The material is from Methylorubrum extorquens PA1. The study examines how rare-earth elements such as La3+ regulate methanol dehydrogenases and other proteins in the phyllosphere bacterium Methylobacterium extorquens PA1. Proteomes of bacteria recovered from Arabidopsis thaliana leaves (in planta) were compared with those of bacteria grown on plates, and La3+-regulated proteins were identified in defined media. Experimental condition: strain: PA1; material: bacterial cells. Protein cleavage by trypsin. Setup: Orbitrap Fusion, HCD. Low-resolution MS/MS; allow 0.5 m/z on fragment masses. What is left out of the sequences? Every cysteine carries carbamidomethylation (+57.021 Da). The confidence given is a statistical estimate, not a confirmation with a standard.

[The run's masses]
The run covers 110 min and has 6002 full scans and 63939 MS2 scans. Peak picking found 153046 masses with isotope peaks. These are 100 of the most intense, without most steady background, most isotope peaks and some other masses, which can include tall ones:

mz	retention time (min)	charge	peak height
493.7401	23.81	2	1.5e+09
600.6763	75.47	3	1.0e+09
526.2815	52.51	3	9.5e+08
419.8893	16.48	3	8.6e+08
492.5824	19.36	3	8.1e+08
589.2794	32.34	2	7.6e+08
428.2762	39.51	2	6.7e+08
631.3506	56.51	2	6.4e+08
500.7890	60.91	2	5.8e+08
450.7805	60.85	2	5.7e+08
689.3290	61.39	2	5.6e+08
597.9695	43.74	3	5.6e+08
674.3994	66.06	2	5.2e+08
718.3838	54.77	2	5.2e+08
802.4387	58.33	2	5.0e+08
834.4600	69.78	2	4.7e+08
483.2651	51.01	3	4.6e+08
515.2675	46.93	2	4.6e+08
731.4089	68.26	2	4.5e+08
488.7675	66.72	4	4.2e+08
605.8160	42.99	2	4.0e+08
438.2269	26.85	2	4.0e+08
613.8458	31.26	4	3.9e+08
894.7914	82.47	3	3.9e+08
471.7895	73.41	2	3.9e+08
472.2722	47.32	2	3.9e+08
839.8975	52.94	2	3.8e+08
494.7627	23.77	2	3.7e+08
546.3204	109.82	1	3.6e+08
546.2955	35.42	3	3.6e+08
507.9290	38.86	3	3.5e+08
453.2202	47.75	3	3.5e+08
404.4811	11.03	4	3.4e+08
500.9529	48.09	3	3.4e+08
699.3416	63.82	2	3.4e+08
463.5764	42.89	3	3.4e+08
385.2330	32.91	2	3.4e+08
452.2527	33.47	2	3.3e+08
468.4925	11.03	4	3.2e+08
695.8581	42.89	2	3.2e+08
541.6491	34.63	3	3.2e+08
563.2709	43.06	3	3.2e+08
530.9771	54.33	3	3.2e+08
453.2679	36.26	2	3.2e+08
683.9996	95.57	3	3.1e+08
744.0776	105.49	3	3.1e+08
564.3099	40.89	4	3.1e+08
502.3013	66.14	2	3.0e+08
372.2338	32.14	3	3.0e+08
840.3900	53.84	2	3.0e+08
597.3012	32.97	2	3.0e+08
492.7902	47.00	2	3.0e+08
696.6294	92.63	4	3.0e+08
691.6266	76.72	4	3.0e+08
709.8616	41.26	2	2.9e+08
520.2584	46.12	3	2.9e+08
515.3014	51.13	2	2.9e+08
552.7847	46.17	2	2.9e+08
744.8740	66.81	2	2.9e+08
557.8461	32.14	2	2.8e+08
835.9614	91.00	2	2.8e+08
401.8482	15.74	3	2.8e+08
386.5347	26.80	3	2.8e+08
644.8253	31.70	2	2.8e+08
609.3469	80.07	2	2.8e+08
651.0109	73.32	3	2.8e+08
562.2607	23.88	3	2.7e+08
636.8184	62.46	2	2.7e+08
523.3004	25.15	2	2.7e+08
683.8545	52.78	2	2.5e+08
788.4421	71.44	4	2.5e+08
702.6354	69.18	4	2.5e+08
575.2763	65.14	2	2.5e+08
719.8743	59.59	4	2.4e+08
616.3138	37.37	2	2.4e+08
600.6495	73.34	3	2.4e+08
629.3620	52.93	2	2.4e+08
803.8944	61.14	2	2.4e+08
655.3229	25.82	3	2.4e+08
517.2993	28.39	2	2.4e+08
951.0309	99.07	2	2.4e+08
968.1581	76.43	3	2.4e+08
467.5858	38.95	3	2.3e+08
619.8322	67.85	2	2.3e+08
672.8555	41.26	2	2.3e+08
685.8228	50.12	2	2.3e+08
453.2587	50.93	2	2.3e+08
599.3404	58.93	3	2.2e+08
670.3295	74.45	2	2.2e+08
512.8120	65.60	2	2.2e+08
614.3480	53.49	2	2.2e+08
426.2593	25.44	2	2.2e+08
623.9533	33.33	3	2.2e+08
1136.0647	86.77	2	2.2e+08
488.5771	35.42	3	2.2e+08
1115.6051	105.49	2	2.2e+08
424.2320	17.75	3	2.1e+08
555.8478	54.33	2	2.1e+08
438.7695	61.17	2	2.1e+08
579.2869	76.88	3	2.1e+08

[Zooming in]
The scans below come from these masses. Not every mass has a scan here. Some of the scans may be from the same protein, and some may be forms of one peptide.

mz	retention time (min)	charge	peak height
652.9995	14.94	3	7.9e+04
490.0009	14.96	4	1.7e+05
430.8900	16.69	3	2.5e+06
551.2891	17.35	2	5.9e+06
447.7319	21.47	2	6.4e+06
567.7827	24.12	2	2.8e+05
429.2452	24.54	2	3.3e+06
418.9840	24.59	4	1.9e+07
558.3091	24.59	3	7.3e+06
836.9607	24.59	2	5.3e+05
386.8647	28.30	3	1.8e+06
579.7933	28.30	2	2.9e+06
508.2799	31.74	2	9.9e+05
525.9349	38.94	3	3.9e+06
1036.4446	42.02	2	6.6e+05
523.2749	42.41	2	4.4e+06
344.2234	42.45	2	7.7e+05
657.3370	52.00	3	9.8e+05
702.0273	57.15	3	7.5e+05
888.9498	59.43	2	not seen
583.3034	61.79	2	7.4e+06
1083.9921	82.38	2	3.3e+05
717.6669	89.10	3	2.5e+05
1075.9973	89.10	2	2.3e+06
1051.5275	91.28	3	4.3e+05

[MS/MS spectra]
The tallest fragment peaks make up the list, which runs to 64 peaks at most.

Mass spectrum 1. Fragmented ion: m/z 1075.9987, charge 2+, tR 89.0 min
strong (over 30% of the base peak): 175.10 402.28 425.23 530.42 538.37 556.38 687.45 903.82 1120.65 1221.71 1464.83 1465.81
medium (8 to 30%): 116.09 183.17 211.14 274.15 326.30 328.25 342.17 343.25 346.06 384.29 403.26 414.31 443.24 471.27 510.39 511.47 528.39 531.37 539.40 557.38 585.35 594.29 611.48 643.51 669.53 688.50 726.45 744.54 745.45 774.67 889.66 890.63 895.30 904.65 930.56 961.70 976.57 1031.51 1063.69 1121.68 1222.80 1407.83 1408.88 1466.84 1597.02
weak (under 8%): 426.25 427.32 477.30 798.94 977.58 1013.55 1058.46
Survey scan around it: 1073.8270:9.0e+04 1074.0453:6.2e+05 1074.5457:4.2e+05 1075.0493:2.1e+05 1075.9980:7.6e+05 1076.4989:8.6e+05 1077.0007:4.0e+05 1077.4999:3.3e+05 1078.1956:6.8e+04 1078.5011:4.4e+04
Best candidate: ETDPLMGWTGSSDMLQQVR - 99%
Identified fragments: y1 = 175.10, y2 = 274.15, b3-H2O = 328.25, y3-H2O = 384.29, y3 = 402.28, y3 isotope = 403.26, b4-H2O = 425.23, b4 = 443.24, a5 = 528.39, y4 = 530.42, y4 isotope = 531.37, b5-H2O = 538.37, b5-H2O isotope = 539.40, b5 = 556.38, b5 isotope = 557.38, y11++ = 611.48, y5 = 643.51, b6-H2O = 669.53, b6 = 687.45, b6 isotope = 688.50, b7-H2O = 726.45, b7 = 744.54, b7 isotope = 745.45, y6 = 774.67, y7 = 889.66, y16++ = 903.82, b8 = 930.56, y8 = 976.57, y8 isotope = 977.58, b9-H2O = 1013.55, b9 = 1031.51, y9 = 1063.69, y10 = 1120.65, y11 = 1221.71, y11 isotope = 1222.80, y12 = 1407.83, y13 = 1464.83, y13 isotope = 1465.81

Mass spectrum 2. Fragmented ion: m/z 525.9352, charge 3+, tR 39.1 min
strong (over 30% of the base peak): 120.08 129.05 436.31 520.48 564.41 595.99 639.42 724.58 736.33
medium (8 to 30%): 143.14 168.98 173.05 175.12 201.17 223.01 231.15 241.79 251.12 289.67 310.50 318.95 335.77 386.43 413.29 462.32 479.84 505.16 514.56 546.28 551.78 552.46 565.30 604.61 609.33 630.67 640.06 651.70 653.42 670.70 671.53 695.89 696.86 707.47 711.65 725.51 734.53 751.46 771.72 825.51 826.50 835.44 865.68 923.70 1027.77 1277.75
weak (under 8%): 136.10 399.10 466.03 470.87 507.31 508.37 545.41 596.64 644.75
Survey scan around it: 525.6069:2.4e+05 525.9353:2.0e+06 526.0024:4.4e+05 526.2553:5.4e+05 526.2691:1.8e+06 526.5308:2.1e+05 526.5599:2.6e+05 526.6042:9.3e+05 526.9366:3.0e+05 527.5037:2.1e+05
Best candidate: KGLSYSDNFKFNR - 99%
Identified fragments: imm(F) = 120.08, imm(Y) = 136.10, y1 = 175.12, b6++ = 318.95, b4 = 386.43, y6++ = 413.29, y3 = 436.31, y7++ = 470.87, y8++ = 514.56, y4 = 564.41, y4 isotope = 565.30, y9++ = 595.99, y10++ = 639.42, b11++ = 644.75, y11++ = 695.89, y12++ = 724.58, b7 = 751.46, y6 = 825.51, y6 isotope = 826.50, y10 = 1277.75

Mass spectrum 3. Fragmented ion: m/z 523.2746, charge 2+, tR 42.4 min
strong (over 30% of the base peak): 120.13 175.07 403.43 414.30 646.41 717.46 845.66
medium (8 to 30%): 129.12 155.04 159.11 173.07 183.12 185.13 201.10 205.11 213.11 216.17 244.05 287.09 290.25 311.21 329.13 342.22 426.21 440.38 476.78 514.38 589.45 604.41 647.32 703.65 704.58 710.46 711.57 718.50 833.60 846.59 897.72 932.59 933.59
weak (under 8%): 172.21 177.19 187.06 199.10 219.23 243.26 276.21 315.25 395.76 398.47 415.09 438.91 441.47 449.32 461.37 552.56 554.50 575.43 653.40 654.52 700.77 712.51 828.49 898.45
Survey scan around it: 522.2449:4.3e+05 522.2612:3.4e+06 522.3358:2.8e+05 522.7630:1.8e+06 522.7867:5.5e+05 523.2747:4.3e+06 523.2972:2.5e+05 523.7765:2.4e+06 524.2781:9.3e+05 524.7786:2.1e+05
Best candidate: ISQAGWIDR - 99%
Identified fragments: imm(W) = 159.11, y1 = 175.07, b2-H2O = 183.12, b2 = 201.10, y2 = 290.25, b3-H2O = 311.21, y3 = 403.43, y7-H2O++ = 414.30, b5-NH3 = 440.38, prec-H2O++ = 514.38, y4 = 589.45, y5 = 646.41, y5 isotope = 647.32, y6 = 717.46, y6 isotope = 718.50, y7-NH3 = 828.49, y7 = 845.66, y7 isotope = 846.59, y8 = 932.59, y8 isotope = 933.59

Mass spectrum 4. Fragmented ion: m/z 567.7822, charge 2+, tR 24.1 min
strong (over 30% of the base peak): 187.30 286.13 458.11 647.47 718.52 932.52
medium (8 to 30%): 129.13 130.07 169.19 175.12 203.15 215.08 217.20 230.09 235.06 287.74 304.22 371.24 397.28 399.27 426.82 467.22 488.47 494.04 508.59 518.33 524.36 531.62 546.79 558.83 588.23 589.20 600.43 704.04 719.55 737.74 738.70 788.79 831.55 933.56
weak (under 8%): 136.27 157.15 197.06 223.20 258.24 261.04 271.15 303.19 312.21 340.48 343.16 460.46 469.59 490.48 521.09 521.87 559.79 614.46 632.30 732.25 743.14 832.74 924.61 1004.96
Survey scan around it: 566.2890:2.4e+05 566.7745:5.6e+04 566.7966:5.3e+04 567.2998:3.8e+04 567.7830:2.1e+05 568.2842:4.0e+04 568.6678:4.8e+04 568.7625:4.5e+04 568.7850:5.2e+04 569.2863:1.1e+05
Best candidate: MATLAENTQR - 99%
Identified fragments: y1-H2O = 157.15, a2 or y1 = 175.12, b2 = 203.15, b3-H2O = 286.13, y2 = 303.19, b3 = 304.22, b4-H2O = 399.27, b5 = 488.47, y4 = 518.33, prec-H2O++ = 558.83, y5 = 647.47, y6 = 718.52, y6 isotope = 719.55, y7 = 831.55, y7 isotope = 832.74, y8 = 932.52, y8 isotope = 933.56

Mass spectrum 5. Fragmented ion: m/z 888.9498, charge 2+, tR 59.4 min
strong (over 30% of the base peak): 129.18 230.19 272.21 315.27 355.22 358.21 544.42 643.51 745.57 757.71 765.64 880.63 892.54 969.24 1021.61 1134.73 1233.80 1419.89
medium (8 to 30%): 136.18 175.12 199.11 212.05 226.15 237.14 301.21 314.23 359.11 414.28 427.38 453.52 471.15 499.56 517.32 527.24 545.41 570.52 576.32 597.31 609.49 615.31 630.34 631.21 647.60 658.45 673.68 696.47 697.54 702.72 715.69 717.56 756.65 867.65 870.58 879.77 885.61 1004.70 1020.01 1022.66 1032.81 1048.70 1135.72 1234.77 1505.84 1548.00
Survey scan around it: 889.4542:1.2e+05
Best candidate: TKQWVLEFDQTEPR - 99%
Identified fragments: y1 = 175.12, b2 = 230.19, y2 = 272.21, b3 = 358.21, b3 isotope = 359.11, b4-NH3 = 527.24, b4 = 544.42, y5 = 630.34, b5 = 643.51, y6 = 745.57, b6 = 756.65, b7-H2O = 867.65, b7 = 885.61, y7 = 892.54, a8 or y8-NH3 = 1004.70, y8 = 1021.61, y8 isotope = 1022.66, b8 = 1032.81, y9 = 1134.73, y9 isotope = 1135.72, y10 = 1233.80, y10 isotope = 1234.77, y11 = 1419.89, b12 = 1505.84, y12 = 1548.00

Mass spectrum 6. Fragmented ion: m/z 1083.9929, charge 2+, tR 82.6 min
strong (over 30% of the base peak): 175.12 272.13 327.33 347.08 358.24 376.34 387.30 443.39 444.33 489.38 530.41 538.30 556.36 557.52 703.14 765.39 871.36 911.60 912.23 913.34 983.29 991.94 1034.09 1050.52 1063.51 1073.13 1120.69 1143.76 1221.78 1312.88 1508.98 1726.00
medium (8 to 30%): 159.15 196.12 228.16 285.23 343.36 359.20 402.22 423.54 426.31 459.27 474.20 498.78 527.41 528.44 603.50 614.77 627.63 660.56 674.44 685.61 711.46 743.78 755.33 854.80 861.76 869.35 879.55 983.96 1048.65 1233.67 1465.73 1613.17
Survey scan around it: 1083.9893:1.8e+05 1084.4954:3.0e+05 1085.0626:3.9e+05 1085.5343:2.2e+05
Relative to scan 1, this peptide measures about 15.99 Da heavier. Recurring here: that scan's b4, b5, y1, y3, y4, y9, y10 and y11. Moved by the same mass, divided by the ion's charge: scan 1's b6 to 703.14, y16++ to 911.60.
Best candidate: ETDPLM[Oxidation]GWTGSSDMLQQVR - 99%
Identified fragments: imm(W) = 159.15, y1 = 175.12, y3 = 402.22, b4 = 443.39, b4 isotope = 444.33, y4 = 530.41, b5-H2O = 538.30, b5 = 556.36, b6 = 703.14, y16++ = 911.60, y9 = 1063.51, y10 = 1120.69, y11 = 1221.78

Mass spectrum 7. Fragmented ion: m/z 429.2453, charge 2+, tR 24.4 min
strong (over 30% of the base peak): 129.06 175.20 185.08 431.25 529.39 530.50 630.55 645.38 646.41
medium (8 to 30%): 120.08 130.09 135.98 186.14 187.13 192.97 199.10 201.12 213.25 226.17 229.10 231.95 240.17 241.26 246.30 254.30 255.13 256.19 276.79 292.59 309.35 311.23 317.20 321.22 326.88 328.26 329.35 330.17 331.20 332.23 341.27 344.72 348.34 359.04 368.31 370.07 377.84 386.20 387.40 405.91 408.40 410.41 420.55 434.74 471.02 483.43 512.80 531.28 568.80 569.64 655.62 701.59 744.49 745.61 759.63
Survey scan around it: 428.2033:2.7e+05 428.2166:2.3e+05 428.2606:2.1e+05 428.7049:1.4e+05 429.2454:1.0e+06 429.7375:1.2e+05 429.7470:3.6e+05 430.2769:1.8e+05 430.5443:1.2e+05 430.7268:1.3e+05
Best candidate: IVDVNAAR - 99%
Identified fragments: y1 = 175.20, b2 = 213.25, y2 = 246.30, y3 = 317.20, b3 = 328.26, prec-H2O++ = 420.55, y4 = 431.25, y5 = 530.50, y6 = 645.38, y7 = 744.49

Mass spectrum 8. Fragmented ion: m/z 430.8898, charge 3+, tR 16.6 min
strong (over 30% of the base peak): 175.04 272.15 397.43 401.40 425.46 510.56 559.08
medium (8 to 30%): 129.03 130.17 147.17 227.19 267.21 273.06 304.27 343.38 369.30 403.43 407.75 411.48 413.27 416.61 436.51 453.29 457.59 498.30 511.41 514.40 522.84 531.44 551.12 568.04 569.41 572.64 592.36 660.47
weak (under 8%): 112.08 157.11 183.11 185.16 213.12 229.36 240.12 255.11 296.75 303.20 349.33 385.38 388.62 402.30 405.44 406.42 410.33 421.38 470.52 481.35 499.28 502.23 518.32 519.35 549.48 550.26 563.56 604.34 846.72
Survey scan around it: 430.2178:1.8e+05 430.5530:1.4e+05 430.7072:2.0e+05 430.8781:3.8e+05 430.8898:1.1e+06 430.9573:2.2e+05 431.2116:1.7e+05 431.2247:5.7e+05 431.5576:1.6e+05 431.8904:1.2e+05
Best candidate: RDPEAIRYDR - 99%
Identified fragments: a1 = 129.03, y1 = 175.04, b3++ = 185.16, y3++ = 227.19, b2-NH3 = 255.11, b2 = 272.15, b3 = 369.30, y6++ = 397.43, y3 = 453.29, b4-NH3 = 481.35, b4 = 498.30, b4 isotope = 499.28, y8++ = 510.56, b9++ = 559.08, y9++ = 568.04, b5 = 569.41, y4-NH3 = 592.36

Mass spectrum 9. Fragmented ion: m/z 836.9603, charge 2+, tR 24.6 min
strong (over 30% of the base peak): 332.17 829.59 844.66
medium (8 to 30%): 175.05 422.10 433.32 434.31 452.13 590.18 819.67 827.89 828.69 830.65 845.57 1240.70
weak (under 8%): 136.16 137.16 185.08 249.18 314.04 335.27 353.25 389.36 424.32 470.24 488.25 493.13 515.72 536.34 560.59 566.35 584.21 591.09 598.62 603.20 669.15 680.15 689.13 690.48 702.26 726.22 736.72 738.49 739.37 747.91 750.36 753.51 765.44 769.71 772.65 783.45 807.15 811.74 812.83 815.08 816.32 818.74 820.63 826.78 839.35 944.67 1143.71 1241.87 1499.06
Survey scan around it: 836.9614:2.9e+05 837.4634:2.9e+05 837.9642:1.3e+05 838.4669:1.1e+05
Best candidate: IYRPAKDPTQSGLAR - 90%
Identified fragments: imm(Y) = 136.16, y1 = 175.05, a2 = 249.18, b3 = 433.32, prec-H2O++ = 827.89, y8 = 829.59, y8 isotope = 830.65, b7 = 844.66, b7 isotope = 845.57, y9 = 944.67, y11 = 1143.71, y12 = 1240.70, y12 isotope = 1241.87

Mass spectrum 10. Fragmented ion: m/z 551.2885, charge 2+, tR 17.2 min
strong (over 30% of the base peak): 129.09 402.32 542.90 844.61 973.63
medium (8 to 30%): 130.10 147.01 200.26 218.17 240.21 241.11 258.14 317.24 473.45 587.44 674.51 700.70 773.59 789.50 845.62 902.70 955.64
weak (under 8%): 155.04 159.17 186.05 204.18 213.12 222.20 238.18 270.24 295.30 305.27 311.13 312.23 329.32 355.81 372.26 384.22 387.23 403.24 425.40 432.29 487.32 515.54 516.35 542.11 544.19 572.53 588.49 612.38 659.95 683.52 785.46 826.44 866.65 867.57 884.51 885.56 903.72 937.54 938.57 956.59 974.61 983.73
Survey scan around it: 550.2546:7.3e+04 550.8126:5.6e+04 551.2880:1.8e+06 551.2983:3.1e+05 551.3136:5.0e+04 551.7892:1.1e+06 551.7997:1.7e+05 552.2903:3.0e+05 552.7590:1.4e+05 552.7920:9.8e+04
Best candidate: unidentified

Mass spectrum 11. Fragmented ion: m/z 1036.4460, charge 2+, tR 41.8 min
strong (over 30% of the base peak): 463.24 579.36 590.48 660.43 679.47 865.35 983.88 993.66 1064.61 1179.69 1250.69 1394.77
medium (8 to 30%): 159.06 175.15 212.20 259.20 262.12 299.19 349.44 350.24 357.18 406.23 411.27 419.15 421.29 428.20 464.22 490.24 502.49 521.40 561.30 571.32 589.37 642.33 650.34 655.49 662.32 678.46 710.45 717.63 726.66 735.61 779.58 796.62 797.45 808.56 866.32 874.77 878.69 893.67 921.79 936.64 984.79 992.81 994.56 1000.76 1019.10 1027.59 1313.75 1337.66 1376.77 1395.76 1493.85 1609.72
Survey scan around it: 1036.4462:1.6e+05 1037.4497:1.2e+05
Best candidate: ASASFDVGSADAGAGESEGGSSR - 99%
Identified fragments: y1 = 175.15, b3-H2O = 212.20, b4-H2O = 299.19, y3 = 349.44, y4 = 406.23, y5 = 463.24, y5 isotope = 464.22, b6-H2O = 561.30, b6 = 579.36, y13++ = 590.48, b7-H2O = 660.43, b7 = 678.46, y7 = 679.47, b8 = 735.61, y8 = 808.56, y9 = 865.35, y9 isotope = 866.32, y19++ = 878.69, b10 = 893.67, y10 = 936.64, y11 = 993.66, y11 isotope = 994.56, prec-H2O++ = 1027.59, y12 = 1064.61, y13 = 1179.69, y14 = 1250.69, y15 = 1337.66, y16 = 1394.77, y16 isotope = 1395.76, y17 = 1493.85, b18 = 1609.72

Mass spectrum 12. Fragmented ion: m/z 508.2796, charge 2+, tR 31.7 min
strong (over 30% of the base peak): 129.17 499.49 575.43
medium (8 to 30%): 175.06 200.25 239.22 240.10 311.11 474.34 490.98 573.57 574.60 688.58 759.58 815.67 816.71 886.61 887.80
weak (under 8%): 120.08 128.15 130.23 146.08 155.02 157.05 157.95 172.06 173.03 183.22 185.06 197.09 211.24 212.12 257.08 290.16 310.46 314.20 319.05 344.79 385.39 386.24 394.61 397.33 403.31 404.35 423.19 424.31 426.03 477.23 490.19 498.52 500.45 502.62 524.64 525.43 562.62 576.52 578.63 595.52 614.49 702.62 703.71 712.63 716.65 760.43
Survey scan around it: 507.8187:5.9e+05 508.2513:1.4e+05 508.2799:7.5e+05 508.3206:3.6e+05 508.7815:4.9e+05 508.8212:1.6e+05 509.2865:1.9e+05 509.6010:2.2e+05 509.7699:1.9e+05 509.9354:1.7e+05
Best candidate: QQALTAIDR - 99%
Identified fragments: y1 = 175.06, b2-H2O = 239.22, b2-NH3 = 240.10, y2 = 290.16, b3-NH3 = 311.11, y3-H2O = 385.39, y3 = 403.31, b4-NH3 = 424.31, y4 = 474.34, prec-H2O++ = 499.49, y5 = 575.43, y5 isotope = 576.52, b6-H2O = 595.52, y6 = 688.58, y7 = 759.58, y7 isotope = 760.43, y8 = 887.80

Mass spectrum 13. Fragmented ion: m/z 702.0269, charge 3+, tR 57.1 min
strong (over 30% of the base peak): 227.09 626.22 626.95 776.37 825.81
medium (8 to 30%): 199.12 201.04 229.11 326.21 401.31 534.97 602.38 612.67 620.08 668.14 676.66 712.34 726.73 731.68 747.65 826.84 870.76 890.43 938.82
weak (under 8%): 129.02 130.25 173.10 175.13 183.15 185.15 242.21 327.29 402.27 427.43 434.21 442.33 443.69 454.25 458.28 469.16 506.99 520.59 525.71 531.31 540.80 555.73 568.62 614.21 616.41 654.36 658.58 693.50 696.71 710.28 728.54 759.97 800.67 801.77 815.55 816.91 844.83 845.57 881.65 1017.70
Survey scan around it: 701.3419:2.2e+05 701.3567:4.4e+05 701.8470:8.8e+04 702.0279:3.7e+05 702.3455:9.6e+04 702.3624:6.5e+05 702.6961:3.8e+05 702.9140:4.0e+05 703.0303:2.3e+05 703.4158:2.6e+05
Best candidate: LDPEVGAAQATDHATLIPER - 99%
Identified fragments: y1 = 175.13, a2 or y3++ = 201.04, b2 = 229.11, b3 = 326.21, y3 = 401.31, y3 isotope = 402.27, y11++ = 612.67, y18+++ = 626.22, y12++ = 676.66, y13++ = 712.34, y6 = 728.54, y14++ = 747.65, y15++ = 776.37, y16++ = 825.81, y17++ = 890.43, y18++ = 938.82

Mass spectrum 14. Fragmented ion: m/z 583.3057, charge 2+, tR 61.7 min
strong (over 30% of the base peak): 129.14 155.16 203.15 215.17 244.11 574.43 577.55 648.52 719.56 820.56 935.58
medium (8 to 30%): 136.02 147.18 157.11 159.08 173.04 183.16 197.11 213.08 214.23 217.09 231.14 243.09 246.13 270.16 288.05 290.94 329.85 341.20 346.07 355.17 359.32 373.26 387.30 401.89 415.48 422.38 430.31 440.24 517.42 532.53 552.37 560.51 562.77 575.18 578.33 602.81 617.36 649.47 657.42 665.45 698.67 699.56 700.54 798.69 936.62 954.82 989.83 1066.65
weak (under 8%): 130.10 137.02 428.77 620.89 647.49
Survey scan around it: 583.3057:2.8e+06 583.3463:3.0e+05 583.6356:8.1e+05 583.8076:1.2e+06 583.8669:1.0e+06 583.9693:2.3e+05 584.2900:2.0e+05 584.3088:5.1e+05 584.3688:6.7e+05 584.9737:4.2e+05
Best candidate: VMDTAAFALAR - 99%
Identified fragments: y1-H2O = 157.11, a2 = 203.15, b2-H2O = 213.08, b2 = 231.14, y2 = 246.13, b3 = 346.07, y3 = 359.32, y4 = 430.31, prec-H2O++ = 574.43, y5 = 577.55, y6 = 648.52, y6 isotope = 649.47, y7 = 719.56, y8 = 820.56, y9 = 935.58, y9 isotope = 936.62, y10 = 1066.65

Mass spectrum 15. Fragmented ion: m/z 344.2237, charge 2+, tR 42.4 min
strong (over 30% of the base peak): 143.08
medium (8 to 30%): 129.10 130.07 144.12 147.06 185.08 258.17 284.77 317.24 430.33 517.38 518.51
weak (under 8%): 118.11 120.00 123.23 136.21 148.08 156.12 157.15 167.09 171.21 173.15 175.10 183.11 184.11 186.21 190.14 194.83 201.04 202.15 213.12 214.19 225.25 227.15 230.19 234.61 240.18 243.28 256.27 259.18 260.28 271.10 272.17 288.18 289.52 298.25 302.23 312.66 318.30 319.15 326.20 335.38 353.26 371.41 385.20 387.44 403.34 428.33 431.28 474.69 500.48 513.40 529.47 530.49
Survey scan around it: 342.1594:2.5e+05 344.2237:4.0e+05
Best candidate: SIGLGLK - 65%
Identified fragments: y1-H2O = 129.10, y1 = 147.06, a2 = 173.15, a3 = 230.19, b3-H2O = 240.18, b3 = 258.17, y2 = 260.28, y3 = 317.24, b4-H2O = 353.26, y4 = 430.33, y4 isotope = 431.28, a6 = 513.40

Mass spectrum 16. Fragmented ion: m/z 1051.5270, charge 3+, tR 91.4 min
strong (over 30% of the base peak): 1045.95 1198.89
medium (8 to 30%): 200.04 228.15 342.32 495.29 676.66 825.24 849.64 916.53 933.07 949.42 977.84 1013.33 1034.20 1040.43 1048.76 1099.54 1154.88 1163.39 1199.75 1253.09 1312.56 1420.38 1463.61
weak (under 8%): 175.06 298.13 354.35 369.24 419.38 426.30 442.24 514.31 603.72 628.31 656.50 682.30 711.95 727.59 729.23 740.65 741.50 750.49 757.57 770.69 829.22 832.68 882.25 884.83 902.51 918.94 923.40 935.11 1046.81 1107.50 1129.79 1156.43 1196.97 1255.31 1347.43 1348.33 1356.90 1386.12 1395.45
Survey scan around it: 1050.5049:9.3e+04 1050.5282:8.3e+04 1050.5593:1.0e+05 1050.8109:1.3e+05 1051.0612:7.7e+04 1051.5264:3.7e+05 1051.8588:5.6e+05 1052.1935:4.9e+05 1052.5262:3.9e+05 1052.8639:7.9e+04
Best candidate: QVSGSANLAQTAAGEADQTAHLVGELSQAATR - 90%
Identified fragments: y1 = 175.06, a2 = 200.04, b2 = 228.15, b3-NH3 = 298.13, b5-NH3 = 442.24, b8 = 757.57, y18++ = 949.42, y19++ = 977.84, y20++ = 1013.33, b11-NH3 = 1040.43, prec-H2O+++ = 1045.95, y21++ = 1048.76, y22++ = 1099.54, y23++ = 1163.39, y24++ = 1198.89, y25++ = 1255.31, y26++ = 1312.56, y30++ = 1463.61

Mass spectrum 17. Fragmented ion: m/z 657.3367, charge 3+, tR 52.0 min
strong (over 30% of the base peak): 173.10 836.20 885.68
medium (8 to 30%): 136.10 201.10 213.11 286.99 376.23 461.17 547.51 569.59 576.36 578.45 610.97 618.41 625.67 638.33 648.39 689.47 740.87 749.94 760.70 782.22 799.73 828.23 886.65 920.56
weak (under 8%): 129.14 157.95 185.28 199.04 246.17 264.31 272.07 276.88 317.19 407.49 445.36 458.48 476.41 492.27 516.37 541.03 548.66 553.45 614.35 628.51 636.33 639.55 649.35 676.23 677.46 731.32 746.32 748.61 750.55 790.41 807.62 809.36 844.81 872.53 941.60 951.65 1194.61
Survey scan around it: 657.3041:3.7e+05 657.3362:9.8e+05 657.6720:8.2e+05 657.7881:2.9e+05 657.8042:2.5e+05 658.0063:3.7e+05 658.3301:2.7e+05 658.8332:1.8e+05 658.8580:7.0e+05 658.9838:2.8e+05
Best candidate: TVVGDAIRPLEAGDGQESR - 90%
Identified fragments: a2 = 173.10, b2 = 201.10, y5 or b11++ = 576.36, b7-H2O = 638.33, y7-NH3 = 731.32, y14-H2O++ = 740.87, y14++ = 749.94, b16++ = 790.41, y15++ = 807.62, y16++ = 836.20, y17++ = 885.68

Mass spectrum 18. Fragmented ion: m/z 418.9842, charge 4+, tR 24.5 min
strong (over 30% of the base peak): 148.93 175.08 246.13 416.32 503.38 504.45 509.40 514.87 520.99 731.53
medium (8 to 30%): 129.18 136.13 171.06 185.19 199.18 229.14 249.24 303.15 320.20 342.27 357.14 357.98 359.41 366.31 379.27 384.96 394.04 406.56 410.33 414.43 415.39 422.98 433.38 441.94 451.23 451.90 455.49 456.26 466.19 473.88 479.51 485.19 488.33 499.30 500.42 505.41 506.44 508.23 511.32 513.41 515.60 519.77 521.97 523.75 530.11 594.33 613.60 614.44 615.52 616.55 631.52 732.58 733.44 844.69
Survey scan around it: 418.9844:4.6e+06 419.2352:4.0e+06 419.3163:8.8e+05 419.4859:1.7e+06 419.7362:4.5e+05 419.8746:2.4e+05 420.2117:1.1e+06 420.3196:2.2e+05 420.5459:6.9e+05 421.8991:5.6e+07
Best candidate: IYRPAKDPTQSGLAR - 99%
Identified fragments: imm(Y) = 136.13, y1 = 175.08, y2 = 246.13, a2 = 249.24, y3 = 359.41, y8++ or b3-H2O = 415.39, y4 = 416.32, b7++ = 422.98, b3 = 433.38, y5 = 503.38, y5 isotope = 504.45, y14+++ = 520.99, y6 = 631.52

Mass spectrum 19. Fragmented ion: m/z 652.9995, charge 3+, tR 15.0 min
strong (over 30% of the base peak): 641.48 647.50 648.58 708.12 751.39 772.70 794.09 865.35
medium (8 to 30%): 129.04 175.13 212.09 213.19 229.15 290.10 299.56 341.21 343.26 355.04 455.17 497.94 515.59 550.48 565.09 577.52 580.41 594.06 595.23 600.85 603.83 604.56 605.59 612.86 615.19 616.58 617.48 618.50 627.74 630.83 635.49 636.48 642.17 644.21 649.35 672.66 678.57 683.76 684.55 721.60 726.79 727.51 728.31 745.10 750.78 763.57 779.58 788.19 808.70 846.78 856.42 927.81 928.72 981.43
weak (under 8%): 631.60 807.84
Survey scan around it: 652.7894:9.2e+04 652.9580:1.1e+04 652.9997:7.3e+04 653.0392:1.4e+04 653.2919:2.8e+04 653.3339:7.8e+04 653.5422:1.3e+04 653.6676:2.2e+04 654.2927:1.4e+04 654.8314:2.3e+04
Best candidate: NNNAEASKVSNTEVRPAR - 99%
Identified fragments: y1 = 175.13, b2-NH3 = 212.09, b2 or y2-NH3 = 229.15, y3 or b3 = 343.26, y9++ or y14+++ = 515.59, y10++ or b11++ = 565.09, y5-H2O = 580.41, y12++ = 672.66, y13++ = 708.12, y6 = 727.51, y6 isotope = 728.31, y14++ = 772.70, y16++ = 865.35

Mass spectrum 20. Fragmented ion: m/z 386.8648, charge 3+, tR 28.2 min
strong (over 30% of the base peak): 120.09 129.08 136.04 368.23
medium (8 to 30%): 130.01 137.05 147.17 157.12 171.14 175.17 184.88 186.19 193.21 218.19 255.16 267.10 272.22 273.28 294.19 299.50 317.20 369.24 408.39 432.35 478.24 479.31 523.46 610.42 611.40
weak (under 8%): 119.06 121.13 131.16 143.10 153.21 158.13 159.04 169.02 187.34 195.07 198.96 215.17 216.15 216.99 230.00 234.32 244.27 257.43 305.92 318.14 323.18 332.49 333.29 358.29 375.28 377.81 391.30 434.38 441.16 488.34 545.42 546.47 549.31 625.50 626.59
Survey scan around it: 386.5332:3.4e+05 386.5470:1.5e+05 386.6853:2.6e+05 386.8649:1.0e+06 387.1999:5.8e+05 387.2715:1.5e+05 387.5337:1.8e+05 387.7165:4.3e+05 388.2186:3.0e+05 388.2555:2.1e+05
Against scan 2, this peptide measures about 417.21 Da lighter. Moved by the same mass, divided by the ion's charge: that scan's y4 to 147.17 (y1 here), y6 to 408.39 (y3 here), y8++ to 305.92 (y5++ here).
Best candidate: KGLSYSDNFK - 99%
Identified fragments: imm(F) = 120.09, y1-H2O = 129.08, imm(Y) = 136.04, y1 = 147.17, b2 = 186.19, y2 = 294.19, y5++ = 305.92, b4-H2O = 368.23, y3 = 408.39, y4 = 523.46, b5 = 549.31, y5 = 610.42

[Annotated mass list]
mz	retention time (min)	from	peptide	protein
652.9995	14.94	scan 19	NNNAEASKVSNTEVRPAR	HAMP domain-containing protein (A0AAX3WFP0)
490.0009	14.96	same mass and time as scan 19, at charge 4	NNNAEASKVSNTEVRPAR	HAMP domain-containing protein (A0AAX3WFP0)
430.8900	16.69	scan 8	RDPEAIRYDR	pyrH
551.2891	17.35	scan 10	not assigned	-
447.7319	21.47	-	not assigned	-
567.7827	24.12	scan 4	MATLAENTQR	HAMP domain-containing protein (A0AAX3WFP0)
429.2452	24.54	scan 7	IVDVNAAR	HAMP domain-containing protein (A0AAX3WFP0)
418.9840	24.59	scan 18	IYRPAKDPTQSGLAR	ETC complex I subunit (A0A1S1P4B8)
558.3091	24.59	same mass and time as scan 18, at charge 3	IYRPAKDPTQSGLAR	ETC complex I subunit (A0A1S1P4B8)
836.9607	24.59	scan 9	IYRPAKDPTQSGLAR	ETC complex I subunit (A0A1S1P4B8)
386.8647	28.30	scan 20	KGLSYSDNFK	ETC complex I subunit (A0A1S1P4B8)
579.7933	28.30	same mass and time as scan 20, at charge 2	KGLSYSDNFK	ETC complex I subunit (A0A1S1P4B8)
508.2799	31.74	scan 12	QQALTAIDR	HAMP domain-containing protein (A0AAX3WFP0)
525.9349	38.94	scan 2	KGLSYSDNFKFNR	ETC complex I subunit (A0A1S1P4B8)
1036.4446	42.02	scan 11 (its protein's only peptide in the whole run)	ASASFDVGSADAGAGESEGGSSR	DUF2842 domain-containing protein (A0A2N9AUI3) (rests on one peptide)
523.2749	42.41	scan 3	ISQAGWIDR	pyrH
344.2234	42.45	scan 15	SIGLGLK (uncertain)	a variant or close relative of HAMP domain-containing protein (A0AAX3WFP0), if the peptide is right
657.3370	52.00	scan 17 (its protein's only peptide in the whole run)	TVVGDAIRPLEAGDGQESR	Blue-light-activated histidine kinase (A0A2N9AT74) (rests on one peptide)
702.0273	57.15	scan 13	LDPEVGAAQATDHATLIPER	PHB depolymerase family esterase (A0AAX3WJM4)
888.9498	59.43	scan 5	TKQWVLEFDQTEPR	ETC complex I subunit (A0A1S1P4B8)
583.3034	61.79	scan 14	VMDTAAFALAR	pyrH
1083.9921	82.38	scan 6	ETDPLM[Oxidation]GWTGSSDMLQQVR	ETC complex I subunit (A0A1S1P4B8)
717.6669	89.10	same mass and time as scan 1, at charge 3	ETDPLMGWTGSSDMLQQVR	ETC complex I subunit (A0A1S1P4B8)
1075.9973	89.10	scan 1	ETDPLMGWTGSSDMLQQVR	ETC complex I subunit (A0A1S1P4B8)
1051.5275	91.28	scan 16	QVSGSANLAQTAAGEADQTAHLVGELSQAATR	HAMP domain-containing protein (A0AAX3WFP0)

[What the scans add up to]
- Scans 1, 2, 5, 6, 9, 18 and 20: 5 peptides of ETC complex I subunit (BK022_03090, A0A1S1P4B8, Methylorubrum extorquens). These scans cover residues 6-53 and 85-97 of its 103 residues.
- Scans 3, 8 and 14: 3 peptides of Uridylate kinase (pyrH, B7KZG2, Methylorubrum extorquens). These scans cover residues 64-72, 176-185 and 198-208 of its 240 residues.
- Scans 4, 7, 12, 16 and 19: 5 peptides of HAMP domain-containing protein (KEC54_00490, A0AAX3WFP0, Methylorubrum extorquens). These scans cover residues 35-52, 94-102, 140-157 and 365-396 of its 565 residues. Scan 15 may belong here too.